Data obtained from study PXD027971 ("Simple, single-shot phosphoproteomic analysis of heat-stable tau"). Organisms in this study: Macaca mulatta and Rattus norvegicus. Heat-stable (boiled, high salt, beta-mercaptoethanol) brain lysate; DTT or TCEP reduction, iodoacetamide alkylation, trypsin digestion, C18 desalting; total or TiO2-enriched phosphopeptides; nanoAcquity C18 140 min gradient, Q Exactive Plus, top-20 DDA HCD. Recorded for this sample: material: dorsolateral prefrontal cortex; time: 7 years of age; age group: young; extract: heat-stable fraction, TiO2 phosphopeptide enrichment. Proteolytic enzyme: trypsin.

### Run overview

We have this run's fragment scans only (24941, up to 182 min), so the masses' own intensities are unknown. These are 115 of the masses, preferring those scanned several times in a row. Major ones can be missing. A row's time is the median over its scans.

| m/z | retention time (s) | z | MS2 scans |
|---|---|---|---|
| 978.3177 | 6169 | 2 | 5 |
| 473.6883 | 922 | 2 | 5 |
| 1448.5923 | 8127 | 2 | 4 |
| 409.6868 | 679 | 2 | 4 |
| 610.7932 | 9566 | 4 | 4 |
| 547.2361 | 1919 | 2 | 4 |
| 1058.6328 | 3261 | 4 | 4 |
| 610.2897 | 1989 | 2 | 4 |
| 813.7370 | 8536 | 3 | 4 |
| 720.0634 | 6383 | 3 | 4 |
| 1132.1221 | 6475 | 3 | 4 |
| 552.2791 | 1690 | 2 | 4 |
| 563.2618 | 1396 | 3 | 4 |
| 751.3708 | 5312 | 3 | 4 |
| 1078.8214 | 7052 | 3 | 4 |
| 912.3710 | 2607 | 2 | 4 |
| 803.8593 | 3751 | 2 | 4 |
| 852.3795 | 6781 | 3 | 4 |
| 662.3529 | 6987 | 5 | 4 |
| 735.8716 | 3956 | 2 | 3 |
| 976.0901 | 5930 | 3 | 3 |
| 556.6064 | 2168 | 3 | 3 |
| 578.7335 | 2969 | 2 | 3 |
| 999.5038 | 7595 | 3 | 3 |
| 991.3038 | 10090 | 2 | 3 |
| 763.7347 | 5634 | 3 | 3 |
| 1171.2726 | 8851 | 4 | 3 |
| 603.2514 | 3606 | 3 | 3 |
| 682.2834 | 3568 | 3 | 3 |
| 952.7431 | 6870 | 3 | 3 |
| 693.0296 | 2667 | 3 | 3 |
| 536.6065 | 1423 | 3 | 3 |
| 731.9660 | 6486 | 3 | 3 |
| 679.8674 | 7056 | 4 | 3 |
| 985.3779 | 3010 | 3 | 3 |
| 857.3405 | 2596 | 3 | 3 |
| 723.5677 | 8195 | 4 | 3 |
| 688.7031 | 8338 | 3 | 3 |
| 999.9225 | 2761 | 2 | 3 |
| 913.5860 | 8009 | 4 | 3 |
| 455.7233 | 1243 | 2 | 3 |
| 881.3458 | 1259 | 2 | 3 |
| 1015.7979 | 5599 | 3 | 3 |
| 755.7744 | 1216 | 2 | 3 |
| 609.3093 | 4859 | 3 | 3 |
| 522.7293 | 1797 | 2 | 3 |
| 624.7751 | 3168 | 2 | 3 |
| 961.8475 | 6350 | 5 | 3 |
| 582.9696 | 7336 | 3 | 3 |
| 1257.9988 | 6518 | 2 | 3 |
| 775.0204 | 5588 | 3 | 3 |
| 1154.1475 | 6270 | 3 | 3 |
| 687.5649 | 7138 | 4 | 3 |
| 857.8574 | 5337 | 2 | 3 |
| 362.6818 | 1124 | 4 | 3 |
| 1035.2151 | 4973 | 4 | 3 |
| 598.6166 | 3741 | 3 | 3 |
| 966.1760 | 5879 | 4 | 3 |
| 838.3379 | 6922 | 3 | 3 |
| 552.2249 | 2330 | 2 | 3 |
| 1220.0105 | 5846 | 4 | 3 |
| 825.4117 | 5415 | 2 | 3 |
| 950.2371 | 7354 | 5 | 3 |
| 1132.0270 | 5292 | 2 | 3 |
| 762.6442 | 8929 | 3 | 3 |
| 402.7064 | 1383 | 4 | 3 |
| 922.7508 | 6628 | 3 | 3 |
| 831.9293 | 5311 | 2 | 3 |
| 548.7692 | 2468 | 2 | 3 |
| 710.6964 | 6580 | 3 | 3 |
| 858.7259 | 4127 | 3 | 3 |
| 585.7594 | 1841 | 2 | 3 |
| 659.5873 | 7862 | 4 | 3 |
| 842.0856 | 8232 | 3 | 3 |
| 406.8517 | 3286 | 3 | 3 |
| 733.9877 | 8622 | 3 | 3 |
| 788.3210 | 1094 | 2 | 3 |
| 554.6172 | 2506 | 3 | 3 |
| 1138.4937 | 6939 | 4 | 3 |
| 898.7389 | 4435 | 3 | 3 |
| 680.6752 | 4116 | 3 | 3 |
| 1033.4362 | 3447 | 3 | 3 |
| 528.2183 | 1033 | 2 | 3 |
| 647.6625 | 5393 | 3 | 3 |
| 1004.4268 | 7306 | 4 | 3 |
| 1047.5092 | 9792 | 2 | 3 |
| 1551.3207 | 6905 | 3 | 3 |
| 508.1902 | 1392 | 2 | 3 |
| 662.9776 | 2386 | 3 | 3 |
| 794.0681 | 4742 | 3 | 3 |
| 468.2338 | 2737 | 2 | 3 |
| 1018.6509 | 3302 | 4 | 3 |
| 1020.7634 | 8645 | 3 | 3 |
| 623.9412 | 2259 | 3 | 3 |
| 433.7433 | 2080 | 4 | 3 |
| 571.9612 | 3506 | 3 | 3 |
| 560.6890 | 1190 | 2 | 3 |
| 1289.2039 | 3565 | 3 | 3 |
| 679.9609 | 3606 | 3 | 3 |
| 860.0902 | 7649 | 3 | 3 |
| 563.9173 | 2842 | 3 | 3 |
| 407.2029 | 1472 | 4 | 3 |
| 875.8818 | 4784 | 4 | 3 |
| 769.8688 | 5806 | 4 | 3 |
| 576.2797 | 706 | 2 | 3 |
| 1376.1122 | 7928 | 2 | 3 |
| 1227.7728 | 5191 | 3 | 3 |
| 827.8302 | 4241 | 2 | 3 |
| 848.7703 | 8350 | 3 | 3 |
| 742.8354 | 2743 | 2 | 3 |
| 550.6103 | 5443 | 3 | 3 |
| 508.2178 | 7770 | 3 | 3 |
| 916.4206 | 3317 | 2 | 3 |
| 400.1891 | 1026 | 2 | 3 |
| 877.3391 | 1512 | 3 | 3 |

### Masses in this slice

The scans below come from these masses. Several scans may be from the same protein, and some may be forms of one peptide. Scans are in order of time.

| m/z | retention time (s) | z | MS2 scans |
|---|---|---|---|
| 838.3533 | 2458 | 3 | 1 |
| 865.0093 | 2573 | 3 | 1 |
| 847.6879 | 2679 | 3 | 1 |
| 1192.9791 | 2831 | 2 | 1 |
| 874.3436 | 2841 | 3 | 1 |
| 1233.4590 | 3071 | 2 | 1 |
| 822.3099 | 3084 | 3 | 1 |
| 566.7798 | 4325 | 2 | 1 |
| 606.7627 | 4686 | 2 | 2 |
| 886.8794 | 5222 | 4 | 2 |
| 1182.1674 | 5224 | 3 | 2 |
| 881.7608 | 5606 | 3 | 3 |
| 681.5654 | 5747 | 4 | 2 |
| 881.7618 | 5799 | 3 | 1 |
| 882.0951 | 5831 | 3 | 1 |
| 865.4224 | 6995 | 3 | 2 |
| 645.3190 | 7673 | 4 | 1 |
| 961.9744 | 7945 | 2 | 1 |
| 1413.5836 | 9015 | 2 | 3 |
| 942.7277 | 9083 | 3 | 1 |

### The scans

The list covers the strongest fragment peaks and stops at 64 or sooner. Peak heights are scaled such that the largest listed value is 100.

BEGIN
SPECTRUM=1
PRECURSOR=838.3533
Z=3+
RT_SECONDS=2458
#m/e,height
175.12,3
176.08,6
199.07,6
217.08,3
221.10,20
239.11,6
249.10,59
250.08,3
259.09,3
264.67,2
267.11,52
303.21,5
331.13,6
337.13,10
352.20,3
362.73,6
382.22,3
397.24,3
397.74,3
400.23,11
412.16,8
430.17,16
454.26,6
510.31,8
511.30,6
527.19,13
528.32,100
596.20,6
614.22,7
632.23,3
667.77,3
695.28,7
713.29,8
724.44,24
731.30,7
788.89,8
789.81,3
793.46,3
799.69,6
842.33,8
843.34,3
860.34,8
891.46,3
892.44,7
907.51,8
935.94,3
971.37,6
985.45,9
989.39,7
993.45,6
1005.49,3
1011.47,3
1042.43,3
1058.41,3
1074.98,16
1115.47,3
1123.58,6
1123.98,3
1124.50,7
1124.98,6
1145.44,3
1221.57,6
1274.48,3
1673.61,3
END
Candidate: EHYDSVEESSESENS(ph)PVPQRK
Chance of being right: 99%
Protein: Protein piccolo (PCLO, F7HKA9)
Ions assigned: 303.21 is y2+ | 528.32 is y4+ | 264.67 is y4++ | 724.44 is y6+ | 362.73 is y6++ | 1005.49 is y8+ | 1221.57 is y10+ | 1042.43 is y18++ | 1123.98 is y19++ | 267.11 is b2+ | 430.17 is b3+ | 632.23 is b5+ | 731.30 is b6+ | 860.34 is b7+ | 989.39 is b8+ | 510.31 is y4-H2O+ | 511.30 is y4-NH3+ | 793.46 is y7-H3PO4+ | 397.24 is y7-H3PO4++ | 907.51 is y8-H3PO4+ | 454.26 is y8-H3PO4++ | 1123.58 is y10-H3PO4+ | 935.94 is y17-H3PO4++ | 993.45 is y18-H3PO4++ | 1074.98 is y19-H3PO4++ | 1115.47 is y19-NH3++ | 249.10 is b2-H2O+ | 412.16 is b3-H2O+ | 527.19 is b4-H2O+ | 614.22 is b5-H2O+ | 713.29 is b6-H2O+ | 842.33 is b7-H2O+ | 971.37 is b8-H2O+ | 1058.41 is b9-H2O+ | 1145.44 is b10-H2O+ | 1274.48 is b11-H2O+ | 239.11 is a2+ | 199.07 is internal-ES-H2O | 217.08 is internal-ES | 259.09 is internal-EE | 382.22 is internal-PQR

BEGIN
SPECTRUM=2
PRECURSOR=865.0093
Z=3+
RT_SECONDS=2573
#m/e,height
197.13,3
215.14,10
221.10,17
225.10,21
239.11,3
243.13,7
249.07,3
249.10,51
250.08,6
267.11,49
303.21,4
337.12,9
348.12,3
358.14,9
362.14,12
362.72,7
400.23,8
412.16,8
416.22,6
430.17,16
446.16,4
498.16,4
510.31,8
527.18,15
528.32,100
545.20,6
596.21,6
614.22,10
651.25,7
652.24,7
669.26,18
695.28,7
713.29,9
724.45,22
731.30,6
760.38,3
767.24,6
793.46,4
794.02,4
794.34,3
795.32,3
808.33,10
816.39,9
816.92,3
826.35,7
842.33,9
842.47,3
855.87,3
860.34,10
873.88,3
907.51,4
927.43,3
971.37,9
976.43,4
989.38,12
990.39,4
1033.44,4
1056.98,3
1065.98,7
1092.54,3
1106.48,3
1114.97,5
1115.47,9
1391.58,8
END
Candidate: EHYDSVEESSES(ph)ENS(ph)PVPQRK
Chance of being right: 40%
Lower-ranked matches: EHYDSVEESS(ph)ESENS(ph)PVPQRK (prob. 30%); EHYDSVEES(ph)SESENS(ph)PVPQRK (prob. 25%)
The site of the modification is ambiguous.
Protein: Protein piccolo (PCLO, F7HKA9)
Ions assigned (top candidate): 303.21 is y2+ | 528.32 is y4+ | 724.45 is y6+ | 362.72 is y6++ | 267.11 is b2+ | 430.17 is b3+ | 545.20 is b4+ | 731.30 is b6+ | 860.34 is b7+ | 989.38 is b8+ | 510.31 is y4-H2O+ | 793.46 is y7-H3PO4+ | 907.51 is y8-H3PO4+ | 1033.44 is y18-H3PO4++ | 1114.97 is y19-H3PO4++ | 249.10 is b2-H2O+ | 412.16 is b3-H2O+ | 527.18 is b4-H2O+ | 614.22 is b5-H2O+ | 713.29 is b6-H2O+ | 842.33 is b7-H2O+ | 971.37 is b8-H2O+ | 239.11 is a2+ | 197.13 is internal-PV | 1115.47 is y19-H3PO4++ iso1

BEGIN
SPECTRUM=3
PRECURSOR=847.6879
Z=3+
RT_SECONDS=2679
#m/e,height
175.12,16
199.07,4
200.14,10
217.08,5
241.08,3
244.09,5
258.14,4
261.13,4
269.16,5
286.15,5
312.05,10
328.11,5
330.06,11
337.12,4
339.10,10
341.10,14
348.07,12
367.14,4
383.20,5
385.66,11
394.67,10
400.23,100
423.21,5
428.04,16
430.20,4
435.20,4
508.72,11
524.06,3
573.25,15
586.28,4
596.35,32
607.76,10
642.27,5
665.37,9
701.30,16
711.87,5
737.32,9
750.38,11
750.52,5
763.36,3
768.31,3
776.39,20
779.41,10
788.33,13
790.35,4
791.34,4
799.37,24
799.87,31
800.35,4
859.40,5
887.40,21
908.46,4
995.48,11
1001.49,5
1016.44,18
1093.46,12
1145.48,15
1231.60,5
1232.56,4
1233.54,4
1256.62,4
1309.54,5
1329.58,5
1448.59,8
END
Candidate: REHYDSVEESSESENS(ph)PVPQR
Chance of being right: 99%
Protein: Protein piccolo (PCLO, F7HKA9)
Ions assigned: 175.12 is y1+ | 400.23 is y3+ | 596.35 is y5+ | 1093.46 is y9+ | 1309.54 is y11+ | 286.15 is b2+ | 423.21 is b3+ | 586.28 is b4+ | 701.30 is b5+ | 788.33 is b6+ | 394.67 is b6++ | 887.40 is b7+ | 1016.44 is b8+ | 508.72 is b8++ | 1145.48 is b9+ | 573.25 is b9++ | 1448.59 is b12+ | 768.31 is b13++ | 383.20 is y3-NH3+ | 665.37 is y6-H3PO4+ | 779.41 is y7-H3PO4+ | 908.46 is y8-H3PO4+ | 995.48 is y9-H3PO4+ | 385.66 is b6-H2O++ | 435.20 is b7-H2O++ | 607.76 is b10-H2O++ | 859.40 is a7+ | 199.07 is internal-ES-H2O | 217.08 is internal-ES | 244.09 is internal-EN

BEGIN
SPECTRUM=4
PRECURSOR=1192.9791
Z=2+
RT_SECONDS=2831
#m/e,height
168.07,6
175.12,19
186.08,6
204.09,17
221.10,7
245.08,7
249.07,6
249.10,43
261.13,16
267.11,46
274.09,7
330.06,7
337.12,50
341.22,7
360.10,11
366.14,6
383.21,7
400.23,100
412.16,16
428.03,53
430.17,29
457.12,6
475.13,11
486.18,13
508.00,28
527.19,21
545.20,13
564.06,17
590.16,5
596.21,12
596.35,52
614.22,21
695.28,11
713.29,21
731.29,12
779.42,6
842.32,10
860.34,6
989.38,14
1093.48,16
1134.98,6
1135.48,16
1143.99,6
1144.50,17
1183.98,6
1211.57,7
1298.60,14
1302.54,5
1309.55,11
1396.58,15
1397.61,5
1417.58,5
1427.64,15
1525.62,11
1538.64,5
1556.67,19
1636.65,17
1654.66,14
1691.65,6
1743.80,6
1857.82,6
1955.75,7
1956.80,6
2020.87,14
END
Against scan 1, this peptide measures about 128.09 Da lighter. Recurring here: that scan's b2+, b3+, b6+, b7+ and b8+. Shifted by that mass: that scan's y2+ to 175.12 (y1+ here), y4+ to 400.23 (y3+ here), y6+ to 596.35 (y5+ here), y10+ to 1093.48 (y9+ here).
Candidate: EHYDSVEESSESENS(ph)PVPQR
Chance of being right: 98%
Protein: Protein piccolo (PCLO, F7HKA9)
Ions assigned: 175.12 is y1+ | 400.23 is y3+ | 596.35 is y5+ | 1093.48 is y9+ | 1309.55 is y11+ | 1396.58 is y12+ | 1525.62 is y13+ | 1654.66 is y14+ | 267.11 is b2+ | 430.17 is b3+ | 545.20 is b4+ | 731.29 is b6+ | 860.34 is b7+ | 989.38 is b8+ | 383.21 is y3-NH3+ | 779.42 is y7-H3PO4+ | 1211.57 is y11-H3PO4+ | 1298.60 is y12-H3PO4+ | 1427.64 is y13-H3PO4+ | 1556.67 is y14-H3PO4+ | 1636.65 is y14-H2O+ | 1857.82 is y17-H3PO4+ | 2020.87 is y18-H3PO4+ | 249.10 is b2-H2O+ | 412.16 is b3-H2O+ | 527.19 is b4-H2O+ | 614.22 is b5-H2O+ | 713.29 is b6-H2O+ | 842.32 is b7-H2O+ | 1691.65 is b15-H3PO4+ | 1143.99 is precursor-H3PO4++ | 1183.98 is precursor-H2O++ | 1144.50 is precursor-H3PO4++ iso1

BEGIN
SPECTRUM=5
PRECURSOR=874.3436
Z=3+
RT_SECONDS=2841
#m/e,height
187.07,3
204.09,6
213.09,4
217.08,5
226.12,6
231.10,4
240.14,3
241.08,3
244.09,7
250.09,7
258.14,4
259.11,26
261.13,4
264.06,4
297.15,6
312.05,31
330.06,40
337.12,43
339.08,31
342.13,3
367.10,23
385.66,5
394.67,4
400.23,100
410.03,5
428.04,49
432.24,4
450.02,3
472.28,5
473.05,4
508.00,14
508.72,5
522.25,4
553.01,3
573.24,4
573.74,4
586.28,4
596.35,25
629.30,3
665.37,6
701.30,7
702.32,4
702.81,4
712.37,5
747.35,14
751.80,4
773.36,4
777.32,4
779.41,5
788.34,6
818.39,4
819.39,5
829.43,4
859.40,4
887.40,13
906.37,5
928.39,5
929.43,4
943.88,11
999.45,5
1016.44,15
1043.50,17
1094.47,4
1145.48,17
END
Compared with scan 3, this peptide measures about 79.97 Da heavier. Shared peaks include scan 3's b6++, b7+, b8+, b8++, b9+, b9++, y3+ and y5+.
Candidate: REHYDSVEESSES(ph)ENS(ph)PVPQR
Chance of being right: 50%
Lower-ranked matches: REHYDSVEESS(ph)ESENS(ph)PVPQR (prob. 30%); REHYDSVEES(ph)SESENS(ph)PVPQR (prob. 15%)
The site of the modification is ambiguous.
Protein: Protein piccolo (PCLO, F7HKA9)
Ions assigned (top candidate): 400.23 is y3+ | 596.35 is y5+ | 586.28 is b4+ | 701.30 is b5+ | 788.34 is b6+ | 394.67 is b6++ | 887.40 is b7+ | 1016.44 is b8+ | 508.72 is b8++ | 1145.48 is b9+ | 573.24 is b9++ | 665.37 is y6-H3PO4+ | 779.41 is y7-H3PO4+ | 385.66 is b6-H2O++ | 859.40 is a7+ | 573.74 is b9++ iso1

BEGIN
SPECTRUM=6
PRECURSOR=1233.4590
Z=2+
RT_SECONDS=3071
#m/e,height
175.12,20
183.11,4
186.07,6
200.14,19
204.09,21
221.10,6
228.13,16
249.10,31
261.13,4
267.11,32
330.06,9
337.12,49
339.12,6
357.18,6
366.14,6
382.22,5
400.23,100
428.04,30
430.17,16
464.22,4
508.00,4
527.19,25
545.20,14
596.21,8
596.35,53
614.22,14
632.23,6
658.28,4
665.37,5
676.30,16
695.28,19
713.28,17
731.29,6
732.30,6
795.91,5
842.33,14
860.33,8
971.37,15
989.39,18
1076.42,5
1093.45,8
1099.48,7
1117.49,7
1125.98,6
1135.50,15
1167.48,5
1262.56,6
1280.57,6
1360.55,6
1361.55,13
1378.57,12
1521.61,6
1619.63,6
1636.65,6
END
Candidate: EHYDSVEESS(ph)ESENS(ph)PVPQR as its M+1 isotope
Chance of being right: 60%
Lower-ranked matches: EHYDSVEES(ph)SESENS(ph)PVPQR as its M+1 isotope (prob. 25%); EHYDSVEESSES(ph)ENS(ph)PVPQR as its M+1 isotope (prob. 10%)
The site of the modification is ambiguous.
Protein: Protein piccolo (PCLO, F7HKA9)
Ions assigned (top candidate): 175.12 is y1+ | 400.23 is y3+ | 596.35 is y5+ | 1093.45 is y9+ | 267.11 is b2+ | 430.17 is b3+ | 545.20 is b4+ | 632.23 is b5+ | 731.29 is b6+ | 860.33 is b7+ | 989.39 is b8+ | 1076.42 is b9+ | 382.22 is y3-H2O+ | 665.37 is y6-H3PO4+ | 1378.57 is y12-H3PO4+ | 1636.65 is y14-H3PO4+ | 249.10 is b2-H2O+ | 527.19 is b4-H2O+ | 614.22 is b5-H2O+ | 713.28 is b6-H2O+ | 842.33 is b7-H2O+ | 971.37 is b8-H2O+ | 732.30 is b6+ iso1

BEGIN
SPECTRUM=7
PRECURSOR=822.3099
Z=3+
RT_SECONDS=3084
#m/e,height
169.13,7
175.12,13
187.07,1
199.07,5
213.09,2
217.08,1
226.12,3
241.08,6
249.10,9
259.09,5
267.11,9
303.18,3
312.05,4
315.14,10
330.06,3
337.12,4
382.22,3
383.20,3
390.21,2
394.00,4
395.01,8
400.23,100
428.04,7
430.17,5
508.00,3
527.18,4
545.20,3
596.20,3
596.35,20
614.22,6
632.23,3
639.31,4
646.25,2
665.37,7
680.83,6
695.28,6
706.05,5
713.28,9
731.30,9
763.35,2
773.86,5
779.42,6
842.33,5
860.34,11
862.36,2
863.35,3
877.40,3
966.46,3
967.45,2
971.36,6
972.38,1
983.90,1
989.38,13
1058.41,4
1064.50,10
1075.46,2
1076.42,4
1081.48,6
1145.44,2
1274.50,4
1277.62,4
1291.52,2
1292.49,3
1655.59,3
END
Compared with scan 4, the neutral mass is about 79.96 Da heavier. The peaks in common include that scan's b3+, b4+, b6+, b7+, b8+, y1+, y3+ and y5+.
Candidate: EHYDSVEESSES(ph)ENS(ph)PVPQR
Chance of being right: 95%
Lower-ranked matches: EHYDSVEESS(ph)ESENS(ph)PVPQR (prob. 5%)
The site of the modification is ambiguous.
Protein: Protein piccolo (PCLO, F7HKA9)
Ions assigned (top candidate): 175.12 is y1+ | 303.18 is y2+ | 400.23 is y3+ | 596.35 is y5+ | 763.35 is y6+ | 877.40 is y7+ | 267.11 is b2+ | 430.17 is b3+ | 545.20 is b4+ | 632.23 is b5+ | 731.30 is b6+ | 860.34 is b7+ | 989.38 is b8+ | 1076.42 is b9+ | 1292.49 is b11+ | 382.22 is y3-H2O+ | 383.20 is y3-NH3+ | 665.37 is y6-H3PO4+ | 779.42 is y7-H3PO4+ | 390.21 is y7-H3PO4++ | 1075.46 is y9-H3PO4+ | 1291.52 is y11-H3PO4+ | 249.10 is b2-H2O+ | 527.18 is b4-H2O+ | 614.22 is b5-H2O+ | 713.28 is b6-H2O+ | 842.33 is b7-H2O+ | 971.36 is b8-H2O+ | 1058.41 is b9-H2O+ | 1145.44 is b10-H2O+ | 199.07 is internal-ES-H2O | 217.08 is internal-ES | 226.12 is internal-PQ | 241.08 is internal-EE-H2O | 259.09 is internal-EE

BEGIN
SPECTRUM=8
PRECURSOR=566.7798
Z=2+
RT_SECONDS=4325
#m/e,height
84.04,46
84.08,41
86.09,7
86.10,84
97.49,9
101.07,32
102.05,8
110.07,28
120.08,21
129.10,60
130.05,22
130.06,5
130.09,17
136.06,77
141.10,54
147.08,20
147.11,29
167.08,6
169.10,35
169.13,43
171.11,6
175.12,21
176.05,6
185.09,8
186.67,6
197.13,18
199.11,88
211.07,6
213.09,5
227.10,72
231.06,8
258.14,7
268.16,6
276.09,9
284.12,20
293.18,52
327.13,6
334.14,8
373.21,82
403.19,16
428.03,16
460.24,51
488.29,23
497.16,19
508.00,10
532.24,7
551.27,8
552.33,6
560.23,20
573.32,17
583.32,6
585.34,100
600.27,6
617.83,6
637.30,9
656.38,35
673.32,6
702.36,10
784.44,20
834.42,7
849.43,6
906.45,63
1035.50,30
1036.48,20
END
Candidate: PEGFEISPEK
Chance of being right: 99%
Protein: Protein piccolo (PCLO, F7HKA9)
Ions assigned: 147.11 is y1+ | 373.21 is y3+ | 460.24 is y4+ | 573.32 is y5+ | 702.36 is y6+ | 849.43 is y7+ | 906.45 is y8+ | 1035.50 is y9+ | 227.10 is b2+ | 284.12 is b3+ | 560.23 is b5+ | 673.32 is b6+ | 129.10 is y1-H2O+ | 130.09 is y1-NH3+ | 258.14 is y2-H2O+ | 199.11 is a2+ | 532.24 is a5+ | 334.14 is internal-EGF | 84.04 is E-H2O immonium | 84.08 is K-NH3 immonium | 86.10 is L/I immonium | 102.05 is E immonium | 120.08 is F immonium

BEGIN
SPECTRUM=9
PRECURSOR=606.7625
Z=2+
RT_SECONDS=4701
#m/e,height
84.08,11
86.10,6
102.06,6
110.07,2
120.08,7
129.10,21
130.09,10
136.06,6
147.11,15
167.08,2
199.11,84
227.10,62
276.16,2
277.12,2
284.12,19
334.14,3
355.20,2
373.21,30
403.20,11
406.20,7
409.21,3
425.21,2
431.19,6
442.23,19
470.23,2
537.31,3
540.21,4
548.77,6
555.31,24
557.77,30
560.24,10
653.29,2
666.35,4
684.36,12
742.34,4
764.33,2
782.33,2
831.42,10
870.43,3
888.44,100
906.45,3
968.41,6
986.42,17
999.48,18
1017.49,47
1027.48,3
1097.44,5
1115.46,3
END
Against scan 8, this peptide measures about 79.97 Da heavier. Recurring here: scan 8's b2+, b3+, b5+, y1+ and y3+. Moved by the same mass: scan 8's y4+ to 540.21, y5+ to 653.29, y6+ to 782.33, y8+ to 986.42, y9+ to 1115.46.
Candidate: PEGFEIS(ph)PEK
Chance of being right: 99%
Protein: Protein piccolo (PCLO, F7HKA9)
Ions assigned: 147.11 is y1+ | 276.16 is y2+ | 373.21 is y3+ | 540.21 is y4+ | 653.29 is y5+ | 782.33 is y6+ | 986.42 is y8+ | 1115.46 is y9+ | 227.10 is b2+ | 284.12 is b3+ | 431.19 is b4+ | 560.24 is b5+ | 129.10 is y1-H2O+ | 130.09 is y1-NH3+ | 355.20 is y3-H2O+ | 442.23 is y4-H3PO4+ | 555.31 is y5-H3PO4+ | 684.36 is y6-H3PO4+ | 764.33 is y6-H2O+ | 831.42 is y7-H3PO4+ | 888.44 is y8-H3PO4+ | 968.41 is y8-H2O+ | 1017.49 is y9-H3PO4+ | 1097.44 is y9-H2O+ | 742.34 is b7-H3PO4+ | 199.11 is a2+ | 403.20 is a4+ | 557.77 is precursor-H3PO4++ | 277.12 is internal-FE | 334.14 is internal-EGF | 84.08 is K-NH3 immonium | 86.10 is L/I immonium | 102.06 is E immonium | 120.08 is F immonium

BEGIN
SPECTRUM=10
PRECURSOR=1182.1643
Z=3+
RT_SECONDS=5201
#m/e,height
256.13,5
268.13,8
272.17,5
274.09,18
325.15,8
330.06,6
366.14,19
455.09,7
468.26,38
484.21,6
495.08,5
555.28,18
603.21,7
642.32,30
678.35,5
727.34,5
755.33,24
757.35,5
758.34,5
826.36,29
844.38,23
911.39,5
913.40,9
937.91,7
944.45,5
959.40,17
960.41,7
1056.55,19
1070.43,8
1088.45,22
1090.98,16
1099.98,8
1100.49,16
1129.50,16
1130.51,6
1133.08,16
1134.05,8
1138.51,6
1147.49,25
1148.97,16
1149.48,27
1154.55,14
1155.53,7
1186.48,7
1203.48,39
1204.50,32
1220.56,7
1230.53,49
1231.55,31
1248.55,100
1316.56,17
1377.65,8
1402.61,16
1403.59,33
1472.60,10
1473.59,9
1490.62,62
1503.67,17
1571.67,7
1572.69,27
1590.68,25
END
Candidate: GEGSSSLHASSFTPGTS(ph)PTSVSSLDEDSDSSPSHK
Chance of being right: 90%
Protein: Protein piccolo (PCLO, F7HKA9)
Ions assigned: 468.26 is y4+ | 555.28 is y5+ | 642.32 is y6+ | 757.35 is y7+ | 844.38 is y8+ | 959.40 is y9+ | 1088.45 is y10+ | 1203.48 is y11+ | 1316.56 is y12+ | 1403.59 is y13+ | 1490.62 is y14+ | 937.91 is y18++ | 1148.97 is y22++ | 755.33 is b8+ | 826.36 is b9+ | 913.40 is b10+ | 1147.49 is b12+ | 1248.55 is b13+ | 1402.61 is b15+ | 1503.67 is b16+ | 1070.43 is y10-H2O+ | 1472.60 is y14-H2O+ | 1473.59 is y14-NH3+ | 1571.67 is y15-H2O+ | 1099.98 is y22-H3PO4++ | 1129.50 is b12-H2O+ | 1230.53 is b13-H2O+ | 1572.69 is b17-H3PO4+ | 727.34 is a8+ | 256.13 is internal-TPG | 1100.49 is y22-H3PO4++ iso1 | 1149.48 is y22++ iso1

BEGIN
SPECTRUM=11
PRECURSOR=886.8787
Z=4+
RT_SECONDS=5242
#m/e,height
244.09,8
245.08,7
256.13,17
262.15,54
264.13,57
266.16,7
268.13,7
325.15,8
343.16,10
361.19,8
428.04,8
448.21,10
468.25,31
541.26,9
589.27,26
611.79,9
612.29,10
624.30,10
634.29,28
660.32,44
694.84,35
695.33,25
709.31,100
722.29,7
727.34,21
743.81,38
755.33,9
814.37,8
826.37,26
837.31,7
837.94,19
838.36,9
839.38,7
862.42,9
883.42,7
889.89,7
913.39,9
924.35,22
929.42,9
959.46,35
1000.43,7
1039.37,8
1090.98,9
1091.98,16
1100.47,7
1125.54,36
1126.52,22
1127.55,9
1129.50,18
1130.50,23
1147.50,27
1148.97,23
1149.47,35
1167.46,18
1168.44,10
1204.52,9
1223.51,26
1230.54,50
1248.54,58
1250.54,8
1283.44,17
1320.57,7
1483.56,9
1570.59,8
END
Same neutral mass as scan 10, in a different charge state. A modification may sit on another residue here, which would move the fragments between the two sites. Shared peaks include scan 10's b8+, b9+, b10+, b12+, b13+, y4+ and y22++.
Candidate: GEGSSSLHASSFTPGTSPTSVSSLDEDSDSS(ph)PSHK
Chance of being right: 70%
Lower-ranked matches: GEGSSSLHASSFTPGTSPTSVSSLDEDSDS(ph)SPSHK (prob. 20%)
The site of the modification is ambiguous.
Protein: Protein piccolo (PCLO, F7HKA9)
Ions assigned (top candidate): 468.25 is y4+ | 722.29 is y6+ | 837.31 is y7+ | 924.35 is y8+ | 1039.37 is y9+ | 1283.44 is y11+ | 1483.56 is y13+ | 1570.59 is y14+ | 1100.47 is y21++ | 1148.97 is y22++ | 244.09 is b3+ | 755.33 is b8+ | 826.37 is b9+ | 913.39 is b10+ | 1000.43 is b11+ | 1147.50 is b12+ | 1248.54 is b13+ | 266.16 is y2-H2O+ | 624.30 is y6-H3PO4+ | 1129.50 is b12-H2O+ | 1230.54 is b13-H2O+ | 929.42 is b20-H2O++ | 256.13 is internal-TPG | 343.16 is internal-PGTS | 541.26 is internal-PGTSPT | 1130.50 is b12-H2O+ iso1 | 1149.47 is y22++ iso1

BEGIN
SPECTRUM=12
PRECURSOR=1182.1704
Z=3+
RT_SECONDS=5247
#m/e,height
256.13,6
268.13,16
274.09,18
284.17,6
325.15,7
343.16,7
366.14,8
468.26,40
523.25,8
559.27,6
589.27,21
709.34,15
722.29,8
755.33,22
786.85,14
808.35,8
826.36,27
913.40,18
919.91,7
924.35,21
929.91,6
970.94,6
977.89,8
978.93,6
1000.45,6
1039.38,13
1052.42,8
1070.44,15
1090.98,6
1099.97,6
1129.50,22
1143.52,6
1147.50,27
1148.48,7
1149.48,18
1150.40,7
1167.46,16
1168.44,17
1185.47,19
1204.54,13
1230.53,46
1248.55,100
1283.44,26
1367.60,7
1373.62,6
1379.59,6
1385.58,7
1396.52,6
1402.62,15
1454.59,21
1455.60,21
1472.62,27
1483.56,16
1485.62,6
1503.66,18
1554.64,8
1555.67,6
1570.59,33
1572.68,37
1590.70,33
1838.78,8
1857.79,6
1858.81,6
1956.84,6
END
Same precursor as scan 10. A modification may sit on another residue here, which would move the fragments between the two sites. Recurring here: scan 10's b8+, b9+, b10+, b12+, b13+, b15+, b16+ and y4+.
Candidate: GEGSSSLHASSFTPGTSPTSVSSLDEDSDSS(ph)PSHK
Chance of being right: 90%
Lower-ranked matches: GEGSSSLHASSFTPGTSPTSVSSLDEDSDS(ph)SPSHK (prob. 10%)
The site of the modification is ambiguous.
Protein: Protein piccolo (PCLO, F7HKA9)
Ions assigned (top candidate): 284.17 is y2+ | 468.26 is y4+ | 722.29 is y6+ | 924.35 is y8+ | 1039.38 is y9+ | 1283.44 is y11+ | 1396.52 is y12+ | 1483.56 is y13+ | 1570.59 is y14+ | 977.89 is y18++ | 755.33 is b8+ | 826.36 is b9+ | 913.40 is b10+ | 1000.45 is b11+ | 1147.50 is b12+ | 1248.55 is b13+ | 1402.62 is b15+ | 1503.66 is b16+ | 1590.70 is b17+ | 1455.60 is b30++ | 1070.44 is y10-H3PO4+ | 1150.40 is y10-H2O+ | 1185.47 is y11-H3PO4+ | 1385.58 is y13-H3PO4+ | 1472.62 is y14-H3PO4+ | 1099.97 is y22-H3PO4++ | 1555.67 is y30-NH3++ | 808.35 is b9-H2O+ | 1129.50 is b12-H2O+ | 1230.53 is b13-H2O+ | 1572.68 is b17-H2O+ | 786.85 is b17-H2O++ | 978.93 is b21-H2O++ | 256.13 is internal-TPG | 343.16 is internal-PGTS | 559.27 is internal-PTSVSS

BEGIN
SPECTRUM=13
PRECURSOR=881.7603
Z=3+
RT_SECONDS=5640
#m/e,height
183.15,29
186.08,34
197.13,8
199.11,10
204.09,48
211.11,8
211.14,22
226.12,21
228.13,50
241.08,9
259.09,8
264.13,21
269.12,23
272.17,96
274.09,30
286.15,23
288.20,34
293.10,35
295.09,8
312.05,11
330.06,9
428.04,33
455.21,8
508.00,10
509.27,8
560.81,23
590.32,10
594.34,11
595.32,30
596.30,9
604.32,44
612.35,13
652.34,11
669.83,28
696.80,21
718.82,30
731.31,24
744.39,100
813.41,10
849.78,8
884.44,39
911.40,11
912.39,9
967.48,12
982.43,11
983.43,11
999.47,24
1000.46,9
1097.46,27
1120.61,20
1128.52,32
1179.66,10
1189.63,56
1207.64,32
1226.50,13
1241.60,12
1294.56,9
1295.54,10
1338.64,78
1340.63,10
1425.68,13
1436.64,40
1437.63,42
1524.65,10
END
Candidate: ERPKTPPSNLSPIEDAS(ph)PTEELR
Chance of being right: 99%
Protein: Protein piccolo (PCLO, F7HKA9)
Ions assigned: 288.20 is y2+ | 744.39 is y6+ | 911.40 is y7+ | 982.43 is y8+ | 1097.46 is y9+ | 1226.50 is y10+ | 1436.64 is y12+ | 718.82 is y12++ | 286.15 is b2+ | 612.35 is b5+ | 1120.61 is b10+ | 560.81 is b10++ | 1207.64 is b11+ | 604.32 is b11++ | 813.41 is y7-H3PO4+ | 884.44 is y8-H3PO4+ | 999.47 is y9-H3PO4+ | 1128.52 is y10-H3PO4+ | 1241.60 is y11-H3PO4+ | 1338.64 is y12-H3PO4+ | 669.83 is y12-H3PO4++ | 1425.68 is y13-H3PO4+ | 967.48 is y18-H3PO4++ | 269.12 is b2-NH3+ | 594.34 is b5-H2O+ | 595.32 is b5-NH3+ | 1189.63 is b11-H2O+ | 183.15 is internal-PI-CO | 199.11 is internal-TP | 211.14 is internal-PI | 228.13 is internal-NL | 241.08 is internal-EE-H2O | 259.09 is internal-EE | 455.21 is internal-PIED | 509.27 is internal-PPSNL | 596.30 is internal-PPSNLS | 1437.63 is y12+ iso1

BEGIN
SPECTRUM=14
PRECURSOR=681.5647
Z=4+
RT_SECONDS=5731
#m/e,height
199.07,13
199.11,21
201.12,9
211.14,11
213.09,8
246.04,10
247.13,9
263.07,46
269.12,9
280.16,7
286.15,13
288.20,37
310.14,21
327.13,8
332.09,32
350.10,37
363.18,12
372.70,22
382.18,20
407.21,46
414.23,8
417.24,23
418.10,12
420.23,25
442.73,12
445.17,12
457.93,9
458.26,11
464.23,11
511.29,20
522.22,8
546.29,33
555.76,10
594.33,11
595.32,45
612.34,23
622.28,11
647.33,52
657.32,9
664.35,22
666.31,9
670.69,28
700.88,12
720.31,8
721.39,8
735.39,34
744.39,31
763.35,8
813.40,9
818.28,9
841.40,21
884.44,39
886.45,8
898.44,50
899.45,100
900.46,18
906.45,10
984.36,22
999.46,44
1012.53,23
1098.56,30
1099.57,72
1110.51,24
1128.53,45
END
Compared with scan 13, the neutral mass is about 79.97 Da heavier. The peaks in common include that scan's b2+, b5+, y2+ and y6+.
Candidate: ERPKTPPSNLS(ph)PIEDAS(ph)PTEELR
Chance of being right: 80%
Lower-ranked matches: ERPKTPPS(ph)NLSPIEDAS(ph)PTEELR (prob. 15%)
The site of the modification is ambiguous.
Protein: Protein piccolo (PCLO, F7HKA9)
Ions assigned (top candidate): 288.20 is y2+ | 417.24 is y3+ | 546.29 is y4+ | 647.33 is y5+ | 744.39 is y6+ | 372.70 is y6++ | 286.15 is b2+ | 511.29 is b4+ | 612.34 is b5+ | 813.40 is y7-H3PO4+ | 407.21 is y7-H3PO4++ | 884.44 is y8-H3PO4+ | 442.73 is y8-H3PO4++ | 999.46 is y9-H3PO4+ | 269.12 is b2-NH3+ | 594.33 is b5-H2O+ | 595.32 is b5-NH3+
Probable second peptide in the scan: DM(ox)SLYASLTSEK [z=2] - 263.07 is b2+ | 350.10 is b3+ | 363.18 is y3+ | 464.23 is y4+ | 664.35 is y6+ | 735.39 is y7+ | 1098.56 is y10+

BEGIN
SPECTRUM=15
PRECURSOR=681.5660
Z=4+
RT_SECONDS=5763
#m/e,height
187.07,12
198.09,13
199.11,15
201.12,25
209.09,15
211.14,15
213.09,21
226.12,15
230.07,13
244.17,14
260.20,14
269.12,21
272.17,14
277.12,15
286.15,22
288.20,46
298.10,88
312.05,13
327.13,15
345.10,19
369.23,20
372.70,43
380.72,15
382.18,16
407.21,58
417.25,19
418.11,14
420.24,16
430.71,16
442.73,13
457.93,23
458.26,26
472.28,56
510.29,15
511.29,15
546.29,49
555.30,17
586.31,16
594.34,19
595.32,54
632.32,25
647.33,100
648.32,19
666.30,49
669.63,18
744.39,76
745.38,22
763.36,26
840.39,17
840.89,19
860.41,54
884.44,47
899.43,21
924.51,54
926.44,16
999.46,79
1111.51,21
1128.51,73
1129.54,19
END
Candidate: ERPKT(ph)PPSNLSPIEDAS(ph)PTEELR
Chance of being right: 45%
Lower-ranked matches: ERPKTPPSNLS(ph)PIEDAS(ph)PTEELR (prob. 40%); ERPKTPPS(ph)NLSPIEDAS(ph)PTEELR (prob. 15%)
The site of the modification is ambiguous.
Protein: Protein piccolo (PCLO, F7HKA9)
Ions assigned (top candidate): 288.20 is y2+ | 417.25 is y3+ | 546.29 is y4+ | 647.33 is y5+ | 744.39 is y6+ | 372.70 is y6++ | 286.15 is b2+ | 511.29 is b4+ | 407.21 is y7-H3PO4++ | 884.44 is y8-H3PO4+ | 442.73 is y8-H3PO4++ | 999.46 is y9-H3PO4+ | 1128.51 is y10-H3PO4+ | 269.12 is b2-NH3+ | 594.34 is b5-H3PO4+ | 595.32 is b11-H3PO4++ | 187.07 is internal-DA | 199.11 is internal-PT | 201.12 is internal-LS | 211.14 is internal-PI

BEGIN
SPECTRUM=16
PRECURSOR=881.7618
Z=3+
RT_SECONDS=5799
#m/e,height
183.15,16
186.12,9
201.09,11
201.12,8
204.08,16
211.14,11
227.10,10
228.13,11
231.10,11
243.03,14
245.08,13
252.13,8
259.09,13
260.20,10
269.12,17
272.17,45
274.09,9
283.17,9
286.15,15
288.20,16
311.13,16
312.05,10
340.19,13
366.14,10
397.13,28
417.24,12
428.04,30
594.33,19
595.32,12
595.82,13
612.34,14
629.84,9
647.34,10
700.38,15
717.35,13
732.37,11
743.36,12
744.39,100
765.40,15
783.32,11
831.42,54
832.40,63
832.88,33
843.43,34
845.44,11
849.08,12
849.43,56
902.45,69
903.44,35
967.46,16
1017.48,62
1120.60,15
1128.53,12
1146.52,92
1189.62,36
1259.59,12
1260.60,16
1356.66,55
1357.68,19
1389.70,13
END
Same precursor as scan 13, but 3 min later. A modification may sit on another residue here, which would move the fragments between the two sites. The peaks in common include scan 13's b2+, b5+, b10+, y2+ and y6+.
Candidate: ERPKTPPSNLS(ph)PIEDASPTEELR
Chance of being right: 95%
Protein: Protein piccolo (PCLO, F7HKA9)
Ions assigned: 288.20 is y2+ | 417.24 is y3+ | 647.34 is y5+ | 744.39 is y6+ | 831.42 is y7+ | 902.45 is y8+ | 1017.48 is y9+ | 1146.52 is y10+ | 1259.59 is y11+ | 1356.66 is y12+ | 286.15 is b2+ | 612.34 is b5+ | 1120.60 is b10+ | 1128.53 is y10-H2O+ | 967.46 is y18-H3PO4++ | 269.12 is b2-NH3+ | 594.33 is b5-H2O+ | 595.32 is b5-NH3+ | 1189.62 is b11-H3PO4+ | 700.38 is b13-H3PO4++ | 183.15 is internal-PI-CO | 211.14 is internal-PI | 228.13 is internal-NL | 231.10 is internal-TE | 245.08 is internal-ED | 259.09 is internal-EE | 340.19 is internal-PIE | 1260.60 is y11+ iso1

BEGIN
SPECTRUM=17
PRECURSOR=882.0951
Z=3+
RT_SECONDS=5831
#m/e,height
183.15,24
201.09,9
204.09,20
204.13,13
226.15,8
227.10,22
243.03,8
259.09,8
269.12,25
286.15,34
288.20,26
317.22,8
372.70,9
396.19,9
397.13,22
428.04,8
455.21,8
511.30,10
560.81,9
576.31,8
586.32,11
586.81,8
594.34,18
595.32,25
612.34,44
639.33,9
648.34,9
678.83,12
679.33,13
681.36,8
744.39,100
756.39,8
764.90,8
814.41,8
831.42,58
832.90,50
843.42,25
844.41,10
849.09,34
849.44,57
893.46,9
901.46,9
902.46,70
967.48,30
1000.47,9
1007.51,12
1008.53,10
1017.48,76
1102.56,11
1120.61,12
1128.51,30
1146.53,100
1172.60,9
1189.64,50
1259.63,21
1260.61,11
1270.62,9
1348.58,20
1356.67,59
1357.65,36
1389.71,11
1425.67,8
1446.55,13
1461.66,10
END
Candidate: ERPKTPPSNLS(ph)PIEDASPTEELR as its M+1 isotope
Chance of being right: 99%
Protein: Protein piccolo (PCLO, F7HKA9)
Ions assigned: 288.20 is y2+ | 744.39 is y6+ | 372.70 is y6++ | 831.42 is y7+ | 902.46 is y8+ | 1017.48 is y9+ | 1146.53 is y10+ | 1259.63 is y11+ | 1356.67 is y12+ | 678.83 is y12++ | 286.15 is b2+ | 511.30 is b4+ | 612.34 is b5+ | 1007.51 is b9+ | 1120.61 is b10+ | 560.81 is b10++ | 1000.47 is y9-NH3+ | 1128.51 is y10-H2O+ | 1425.67 is y13-H3PO4+ | 967.48 is y18-H3PO4++ | 269.12 is b2-NH3+ | 594.34 is b5-H2O+ | 595.32 is b5-NH3+ | 1189.64 is b11-H3PO4+ | 764.90 is b14-H3PO4++ | 901.46 is b17-H3PO4++ | 849.09 is precursor-H3PO4+++ | 226.15 is internal-PK | 259.09 is internal-EE | 396.19 is internal-PPSN | 455.21 is internal-PIED | 679.33 is y12++ iso1

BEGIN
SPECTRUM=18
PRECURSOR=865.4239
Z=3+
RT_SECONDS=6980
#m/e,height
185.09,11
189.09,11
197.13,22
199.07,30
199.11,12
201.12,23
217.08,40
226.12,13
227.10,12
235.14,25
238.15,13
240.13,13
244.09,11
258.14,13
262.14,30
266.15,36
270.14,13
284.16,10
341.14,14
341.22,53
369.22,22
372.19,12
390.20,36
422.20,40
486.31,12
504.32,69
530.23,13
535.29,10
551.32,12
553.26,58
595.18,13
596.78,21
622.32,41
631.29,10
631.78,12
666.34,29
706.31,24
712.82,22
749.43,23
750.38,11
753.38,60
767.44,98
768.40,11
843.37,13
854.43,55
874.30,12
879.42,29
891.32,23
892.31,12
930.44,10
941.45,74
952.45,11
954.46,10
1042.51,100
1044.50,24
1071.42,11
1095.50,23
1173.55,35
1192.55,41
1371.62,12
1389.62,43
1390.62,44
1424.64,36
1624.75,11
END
Candidate: VYKLPTAVSLYS(ph)PTDEQSIM(ox)QK
Chance of being right: 90%
Lower-ranked matches: VYKLPTAVS(ph)LYSPTDEQSIM(ox)QK (prob. 10%)
The site of the modification is ambiguous.
Protein: Protein piccolo (PCLO, F7HKA9)
Ions assigned (top candidate): 422.20 is y3+ | 535.29 is y4+ | 622.32 is y5+ | 750.38 is y6+ | 879.42 is y7+ | 1095.50 is y9+ | 1192.55 is y10+ | 596.78 is y10++ | 504.32 is b4+ | 258.14 is y2-NH3+ | 631.29 is y11-H3PO4++ | 1424.64 is y12-H3PO4+ | 712.82 is y12-H3PO4++ | 1624.75 is y14-H3PO4+ | 486.31 is b4-H2O+ | 235.14 is a2+ | 270.14 is internal-PTA | 631.78 is y11-H3PO4++ iso1

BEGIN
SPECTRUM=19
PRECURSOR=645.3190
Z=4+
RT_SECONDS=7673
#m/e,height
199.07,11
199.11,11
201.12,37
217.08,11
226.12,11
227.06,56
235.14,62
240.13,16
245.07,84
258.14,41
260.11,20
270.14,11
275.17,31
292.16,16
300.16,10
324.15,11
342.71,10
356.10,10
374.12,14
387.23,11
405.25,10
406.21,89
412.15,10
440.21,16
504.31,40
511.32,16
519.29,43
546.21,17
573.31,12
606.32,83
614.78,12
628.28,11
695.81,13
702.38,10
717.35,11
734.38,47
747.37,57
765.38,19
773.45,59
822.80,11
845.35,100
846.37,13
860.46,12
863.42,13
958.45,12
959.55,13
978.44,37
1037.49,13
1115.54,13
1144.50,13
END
Relative to scan 18, this peptide measures about 16.00 Da lighter. Recurring here: scan 18's b4+. Shifted by that mass: that scan's y3+ to 406.21, y4+ to 519.29, y5+ to 606.32, y6+ to 734.38, y7+ to 863.42.
Candidate: VYKLPTAVSLYS(ph)PTDEQSIMQK
Chance of being right: 65%
Lower-ranked matches: VYKLPTAVS(ph)LYSPTDEQSIMQK (prob. 10%); VYKLPTAVSLY(ph)SPTDEQSIMQK (prob. 5%); VYKLPTAVSLYSPT(ph)DEQSIMQK (prob. 5%)
The site of the modification is ambiguous.
Protein: Protein piccolo (PCLO, F7HKA9)
Ions assigned (top candidate): 275.17 is y2+ | 406.21 is y3+ | 519.29 is y4+ | 606.32 is y5+ | 734.38 is y6+ | 863.42 is y7+ | 978.44 is y8+ | 504.31 is b4+ | 773.45 is b7+ | 387.23 is b7++ | 959.55 is b9+ | 258.14 is y2-NH3+ | 717.35 is y6-NH3+ | 845.35 is y14-NH3++ | 342.71 is b6-H2O++ | 235.14 is a2+ | 199.07 is internal-TD-H2O | 199.11 is internal-PT | 201.12 is internal-SL | 217.08 is internal-TD | 227.06 is internal-DE-H2O | 245.07 is internal-DE | 260.11 is internal-MQ | 270.14 is internal-PTA | 292.16 is internal-YK | 405.25 is internal-YKL

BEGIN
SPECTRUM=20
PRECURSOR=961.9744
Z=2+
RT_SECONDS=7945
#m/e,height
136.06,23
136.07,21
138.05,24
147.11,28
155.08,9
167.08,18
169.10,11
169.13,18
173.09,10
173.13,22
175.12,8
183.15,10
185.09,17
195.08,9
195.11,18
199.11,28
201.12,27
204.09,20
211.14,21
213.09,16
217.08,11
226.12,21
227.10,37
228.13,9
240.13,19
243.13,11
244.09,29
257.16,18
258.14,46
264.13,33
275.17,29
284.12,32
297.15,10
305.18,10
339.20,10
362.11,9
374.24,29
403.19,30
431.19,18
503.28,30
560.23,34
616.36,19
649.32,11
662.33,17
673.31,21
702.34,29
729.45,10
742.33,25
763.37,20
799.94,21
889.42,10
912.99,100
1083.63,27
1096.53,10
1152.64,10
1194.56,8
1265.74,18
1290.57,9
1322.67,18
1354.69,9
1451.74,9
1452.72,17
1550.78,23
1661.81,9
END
Against scan 9, the neutral mass is about 710.42 Da heavier. Recurring here: scan 9's b2+, b3+, b4+, b5+ and y1+. Moved by the same mass: that scan's y3+ to 1083.63 (y9+ here).
Candidate: PEGFEIS(ph)PEKIIEVQK
Chance of being right: 99%
Protein: Protein piccolo (PCLO, F7HKA9)
Ions assigned: 147.11 is y1+ | 275.17 is y2+ | 374.24 is y3+ | 503.28 is y4+ | 616.36 is y5+ | 729.45 is y6+ | 1083.63 is y9+ | 227.10 is b2+ | 284.12 is b3+ | 431.19 is b4+ | 560.23 is b5+ | 673.31 is b6+ | 257.16 is y2-H2O+ | 258.14 is y2-NH3+ | 1265.74 is y11-H3PO4+ | 799.94 is y14-H3PO4++ | 742.33 is b7-H3PO4+ | 1096.53 is b10-H3PO4+ | 1451.74 is b13-H3PO4+ | 199.11 is a2+ | 403.19 is a4+ | 912.99 is precursor-H3PO4++ | 228.13 is internal-VQ | 243.13 is internal-EI

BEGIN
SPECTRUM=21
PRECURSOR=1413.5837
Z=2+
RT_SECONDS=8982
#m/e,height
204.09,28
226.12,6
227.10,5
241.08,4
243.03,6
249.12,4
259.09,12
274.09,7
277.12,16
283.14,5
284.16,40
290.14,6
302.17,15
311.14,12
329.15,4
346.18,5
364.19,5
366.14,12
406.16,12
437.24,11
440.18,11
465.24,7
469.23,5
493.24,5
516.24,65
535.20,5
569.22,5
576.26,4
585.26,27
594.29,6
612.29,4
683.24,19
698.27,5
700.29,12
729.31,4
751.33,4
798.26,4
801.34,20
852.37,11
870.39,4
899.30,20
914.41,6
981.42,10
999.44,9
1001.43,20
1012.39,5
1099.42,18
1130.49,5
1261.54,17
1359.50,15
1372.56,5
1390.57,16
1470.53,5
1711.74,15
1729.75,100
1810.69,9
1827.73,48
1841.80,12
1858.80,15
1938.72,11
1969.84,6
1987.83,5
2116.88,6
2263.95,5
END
Candidate: TSLYFEEEPELEMESLTDS(ph)PEDR
Chance of being right: 99%
Protein: Protein piccolo (PCLO, F7HKA9)
Ions assigned: 290.14 is y2+ | 516.24 is y4+ | 683.24 is y5+ | 798.26 is y6+ | 899.30 is y7+ | 1012.39 is y8+ | 1099.42 is y9+ | 1359.50 is y11+ | 1827.73 is y15+ | 302.17 is b3+ | 465.24 is b4+ | 612.29 is b5+ | 870.39 is b7+ | 999.44 is b8+ | 585.26 is y5-H3PO4+ | 700.29 is y6-H3PO4+ | 801.34 is y7-H3PO4+ | 914.41 is y8-H3PO4+ | 1001.43 is y9-H3PO4+ | 1130.49 is y10-H3PO4+ | 1261.54 is y11-H3PO4+ | 1390.57 is y12-H3PO4+ | 1470.53 is y12-H2O+ | 1729.75 is y15-H3PO4+ | 1810.69 is y15-NH3+ | 1858.80 is y16-H3PO4+ | 1987.83 is y17-H3PO4+ | 2116.88 is y18-H3PO4+ | 2263.95 is y19-H3PO4+ | 284.16 is b3-H2O+ | 594.29 is b5-H2O+ | 852.37 is b7-H2O+ | 981.42 is b8-H2O+ | 437.24 is a4+ | 227.10 is internal-EP | 241.08 is internal-EE-H2O | 249.12 is internal-FE-CO | 259.09 is internal-EE | 277.12 is internal-FE | 283.14 is internal-YF-CO | 311.14 is internal-YF | 346.18 is internal-SLY-H2O | 364.19 is internal-SLY | 406.16 is internal-FEE | 440.18 is internal-YFE | 469.23 is internal-EPEL | 535.20 is internal-FEEE | 569.22 is internal-YFEE | 729.31 is internal-PELEME

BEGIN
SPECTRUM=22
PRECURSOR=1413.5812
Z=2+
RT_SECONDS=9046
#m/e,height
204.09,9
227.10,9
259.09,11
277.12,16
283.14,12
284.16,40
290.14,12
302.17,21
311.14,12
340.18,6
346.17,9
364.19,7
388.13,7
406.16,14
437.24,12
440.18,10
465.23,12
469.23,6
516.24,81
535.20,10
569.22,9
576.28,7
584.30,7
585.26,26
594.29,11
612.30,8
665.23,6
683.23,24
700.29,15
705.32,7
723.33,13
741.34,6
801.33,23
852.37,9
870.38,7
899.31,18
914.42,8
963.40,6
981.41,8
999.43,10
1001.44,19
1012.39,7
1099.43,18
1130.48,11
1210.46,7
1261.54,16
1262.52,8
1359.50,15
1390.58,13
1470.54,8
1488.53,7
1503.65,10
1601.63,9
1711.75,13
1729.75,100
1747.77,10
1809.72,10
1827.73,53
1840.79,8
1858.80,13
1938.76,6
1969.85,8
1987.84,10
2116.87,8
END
The same precursor as scan 21. Shared peaks include that scan's y2+, y4+, y5+, y7+, y8+, y9+, y11+ and y15+.
Candidate: TSLYFEEEPELEMESLTDS(ph)PEDR
Chance of being right: 99%
Protein: Protein piccolo (PCLO, F7HKA9)
Ions assigned: 290.14 is y2+ | 516.24 is y4+ | 683.23 is y5+ | 899.31 is y7+ | 1012.39 is y8+ | 1099.43 is y9+ | 1359.50 is y11+ | 1488.53 is y12+ | 1601.63 is y13+ | 801.33 is y13++ | 1827.73 is y15+ | 302.17 is b3+ | 465.23 is b4+ | 612.30 is b5+ | 741.34 is b6+ | 870.38 is b7+ | 999.43 is b8+ | 585.26 is y5-H3PO4+ | 665.23 is y5-H2O+ | 700.29 is y6-H3PO4+ | 914.42 is y8-H3PO4+ | 1001.44 is y9-H3PO4+ | 1130.48 is y10-H3PO4+ | 1210.46 is y10-H2O+ | 1261.54 is y11-H3PO4+ | 1390.58 is y12-H3PO4+ | 1470.54 is y12-H2O+ | 1503.65 is y13-H3PO4+ | 1729.75 is y15-H3PO4+ | 1809.72 is y15-H2O+ | 1858.80 is y16-H3PO4+ | 1938.76 is y16-H2O+ | 1987.84 is y17-H3PO4+ | 2116.87 is y18-H3PO4+ | 284.16 is b3-H2O+ | 594.29 is b5-H2O+ | 723.33 is b6-H2O+ | 852.37 is b7-H2O+ | 981.41 is b8-H2O+ | 437.24 is a4+ | 584.30 is a5+ | 227.10 is internal-EP | 259.09 is internal-EE | 277.12 is internal-FE | 283.14 is internal-YF-CO | 311.14 is internal-YF | 340.18 is internal-PEL | 346.17 is internal-SLY-H2O | 364.19 is internal-SLY | 388.13 is internal-EEE | 406.16 is internal-FEE | 440.18 is internal-YFE | 469.23 is internal-EPEL | 535.20 is internal-FEEE | 569.22 is internal-YFEE

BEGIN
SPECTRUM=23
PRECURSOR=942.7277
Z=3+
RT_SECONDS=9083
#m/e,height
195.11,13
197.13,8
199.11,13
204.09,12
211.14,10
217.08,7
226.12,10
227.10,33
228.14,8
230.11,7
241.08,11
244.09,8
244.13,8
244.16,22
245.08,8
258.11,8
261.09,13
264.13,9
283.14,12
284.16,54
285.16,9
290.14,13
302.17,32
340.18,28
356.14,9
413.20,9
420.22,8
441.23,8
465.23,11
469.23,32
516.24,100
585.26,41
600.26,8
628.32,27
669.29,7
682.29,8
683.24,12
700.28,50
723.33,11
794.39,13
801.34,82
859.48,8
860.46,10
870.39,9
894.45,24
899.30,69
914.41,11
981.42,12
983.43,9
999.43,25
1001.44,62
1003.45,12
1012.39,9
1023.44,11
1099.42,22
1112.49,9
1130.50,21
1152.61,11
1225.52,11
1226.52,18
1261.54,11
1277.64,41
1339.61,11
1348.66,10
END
The same neutral mass as scan 21, in a different charge state, but 2 min later. Recurring here: that scan's b7+, b8+, y2+, y4+, y5+, y7+, y8+ and y9+.
Candidate: TSLYFEEEPELEMESLTDS(ph)PEDR
Chance of being right: 99%
Protein: Protein piccolo (PCLO, F7HKA9)
Ions assigned: 290.14 is y2+ | 516.24 is y4+ | 683.24 is y5+ | 899.30 is y7+ | 1012.39 is y8+ | 1099.42 is y9+ | 801.34 is y13++ | 302.17 is b3+ | 465.23 is b4+ | 870.39 is b7+ | 999.43 is b8+ | 1225.52 is b10+ | 585.26 is y5-H3PO4+ | 700.28 is y6-H3PO4+ | 914.41 is y8-H3PO4+ | 1001.44 is y9-H3PO4+ | 1130.50 is y10-H3PO4+ | 1261.54 is y11-H3PO4+ | 284.16 is b3-H2O+ | 723.33 is b6-H2O+ | 981.42 is b8-H2O+ | 199.11 is internal-EP-CO | 217.08 is internal-ES | 227.10 is internal-EP | 245.08 is internal-ED | 261.09 is internal-EM | 340.18 is internal-PEL | 356.14 is internal-EEP | 469.23 is internal-EPEL | 600.26 is internal-PELEM

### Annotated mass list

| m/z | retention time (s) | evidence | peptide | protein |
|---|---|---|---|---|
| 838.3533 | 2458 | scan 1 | EHYDSVEESSESENS(ph)PVPQRK | PCLO |
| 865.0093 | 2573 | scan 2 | EHYDSVEESSES(ph)ENS(ph)PVPQRK (site uncertain) | PCLO |
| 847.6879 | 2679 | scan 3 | REHYDSVEESSESENS(ph)PVPQR | PCLO |
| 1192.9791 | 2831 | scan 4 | EHYDSVEESSESENS(ph)PVPQR | PCLO |
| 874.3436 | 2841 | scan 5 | REHYDSVEESSES(ph)ENS(ph)PVPQR (site uncertain) | PCLO |
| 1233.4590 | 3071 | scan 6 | EHYDSVEESS(ph)ESENS(ph)PVPQR as its M+1 isotope (site uncertain) | PCLO |
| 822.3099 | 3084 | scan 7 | EHYDSVEESSES(ph)ENS(ph)PVPQR (site uncertain) | PCLO |
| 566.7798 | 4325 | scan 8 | PEGFEISPEK | PCLO |
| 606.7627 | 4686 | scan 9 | PEGFEIS(ph)PEK | PCLO |
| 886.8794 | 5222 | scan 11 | GEGSSSLHASSFTPGTSPTSVSSLDEDSDSS(ph)PSHK (site uncertain) | PCLO |
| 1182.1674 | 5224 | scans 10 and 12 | GEGSSSLHASSFTPGTS(ph)PTSVSSLDEDSDSSPSHK | PCLO |
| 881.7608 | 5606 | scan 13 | ERPKTPPSNLSPIEDAS(ph)PTEELR | PCLO |
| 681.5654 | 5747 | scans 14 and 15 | ERPKTPPSNLS(ph)PIEDAS(ph)PTEELR (site uncertain) | PCLO |
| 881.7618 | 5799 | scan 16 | ERPKTPPSNLS(ph)PIEDASPTEELR | PCLO |
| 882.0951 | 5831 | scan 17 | ERPKTPPSNLS(ph)PIEDASPTEELR as its M+1 isotope | PCLO |
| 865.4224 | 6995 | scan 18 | VYKLPTAVSLYS(ph)PTDEQSIM(ox)QK (site uncertain) | PCLO |
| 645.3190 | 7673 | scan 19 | VYKLPTAVSLYS(ph)PTDEQSIMQK (site uncertain) | PCLO |
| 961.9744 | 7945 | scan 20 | PEGFEIS(ph)PEKIIEVQK | PCLO |
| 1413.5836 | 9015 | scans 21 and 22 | TSLYFEEEPELEMESLTDS(ph)PEDR | PCLO |
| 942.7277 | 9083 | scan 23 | TSLYFEEEPELEMESLTDS(ph)PEDR | PCLO |

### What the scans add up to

- Scans 1, 2, 3, 4, 5, 6, 7, 8, 9, 10, 11, 12, 13, 14, 15, 16, 17, 18, 19, 20, 21, 22 and 23: 9 peptides of Protein piccolo (PCLO, F7HKA9). These scans cover residues 1485-1506, 1667-1689, 1692-1726, 1799-1821 and 1845-1882 of its 5181 residues.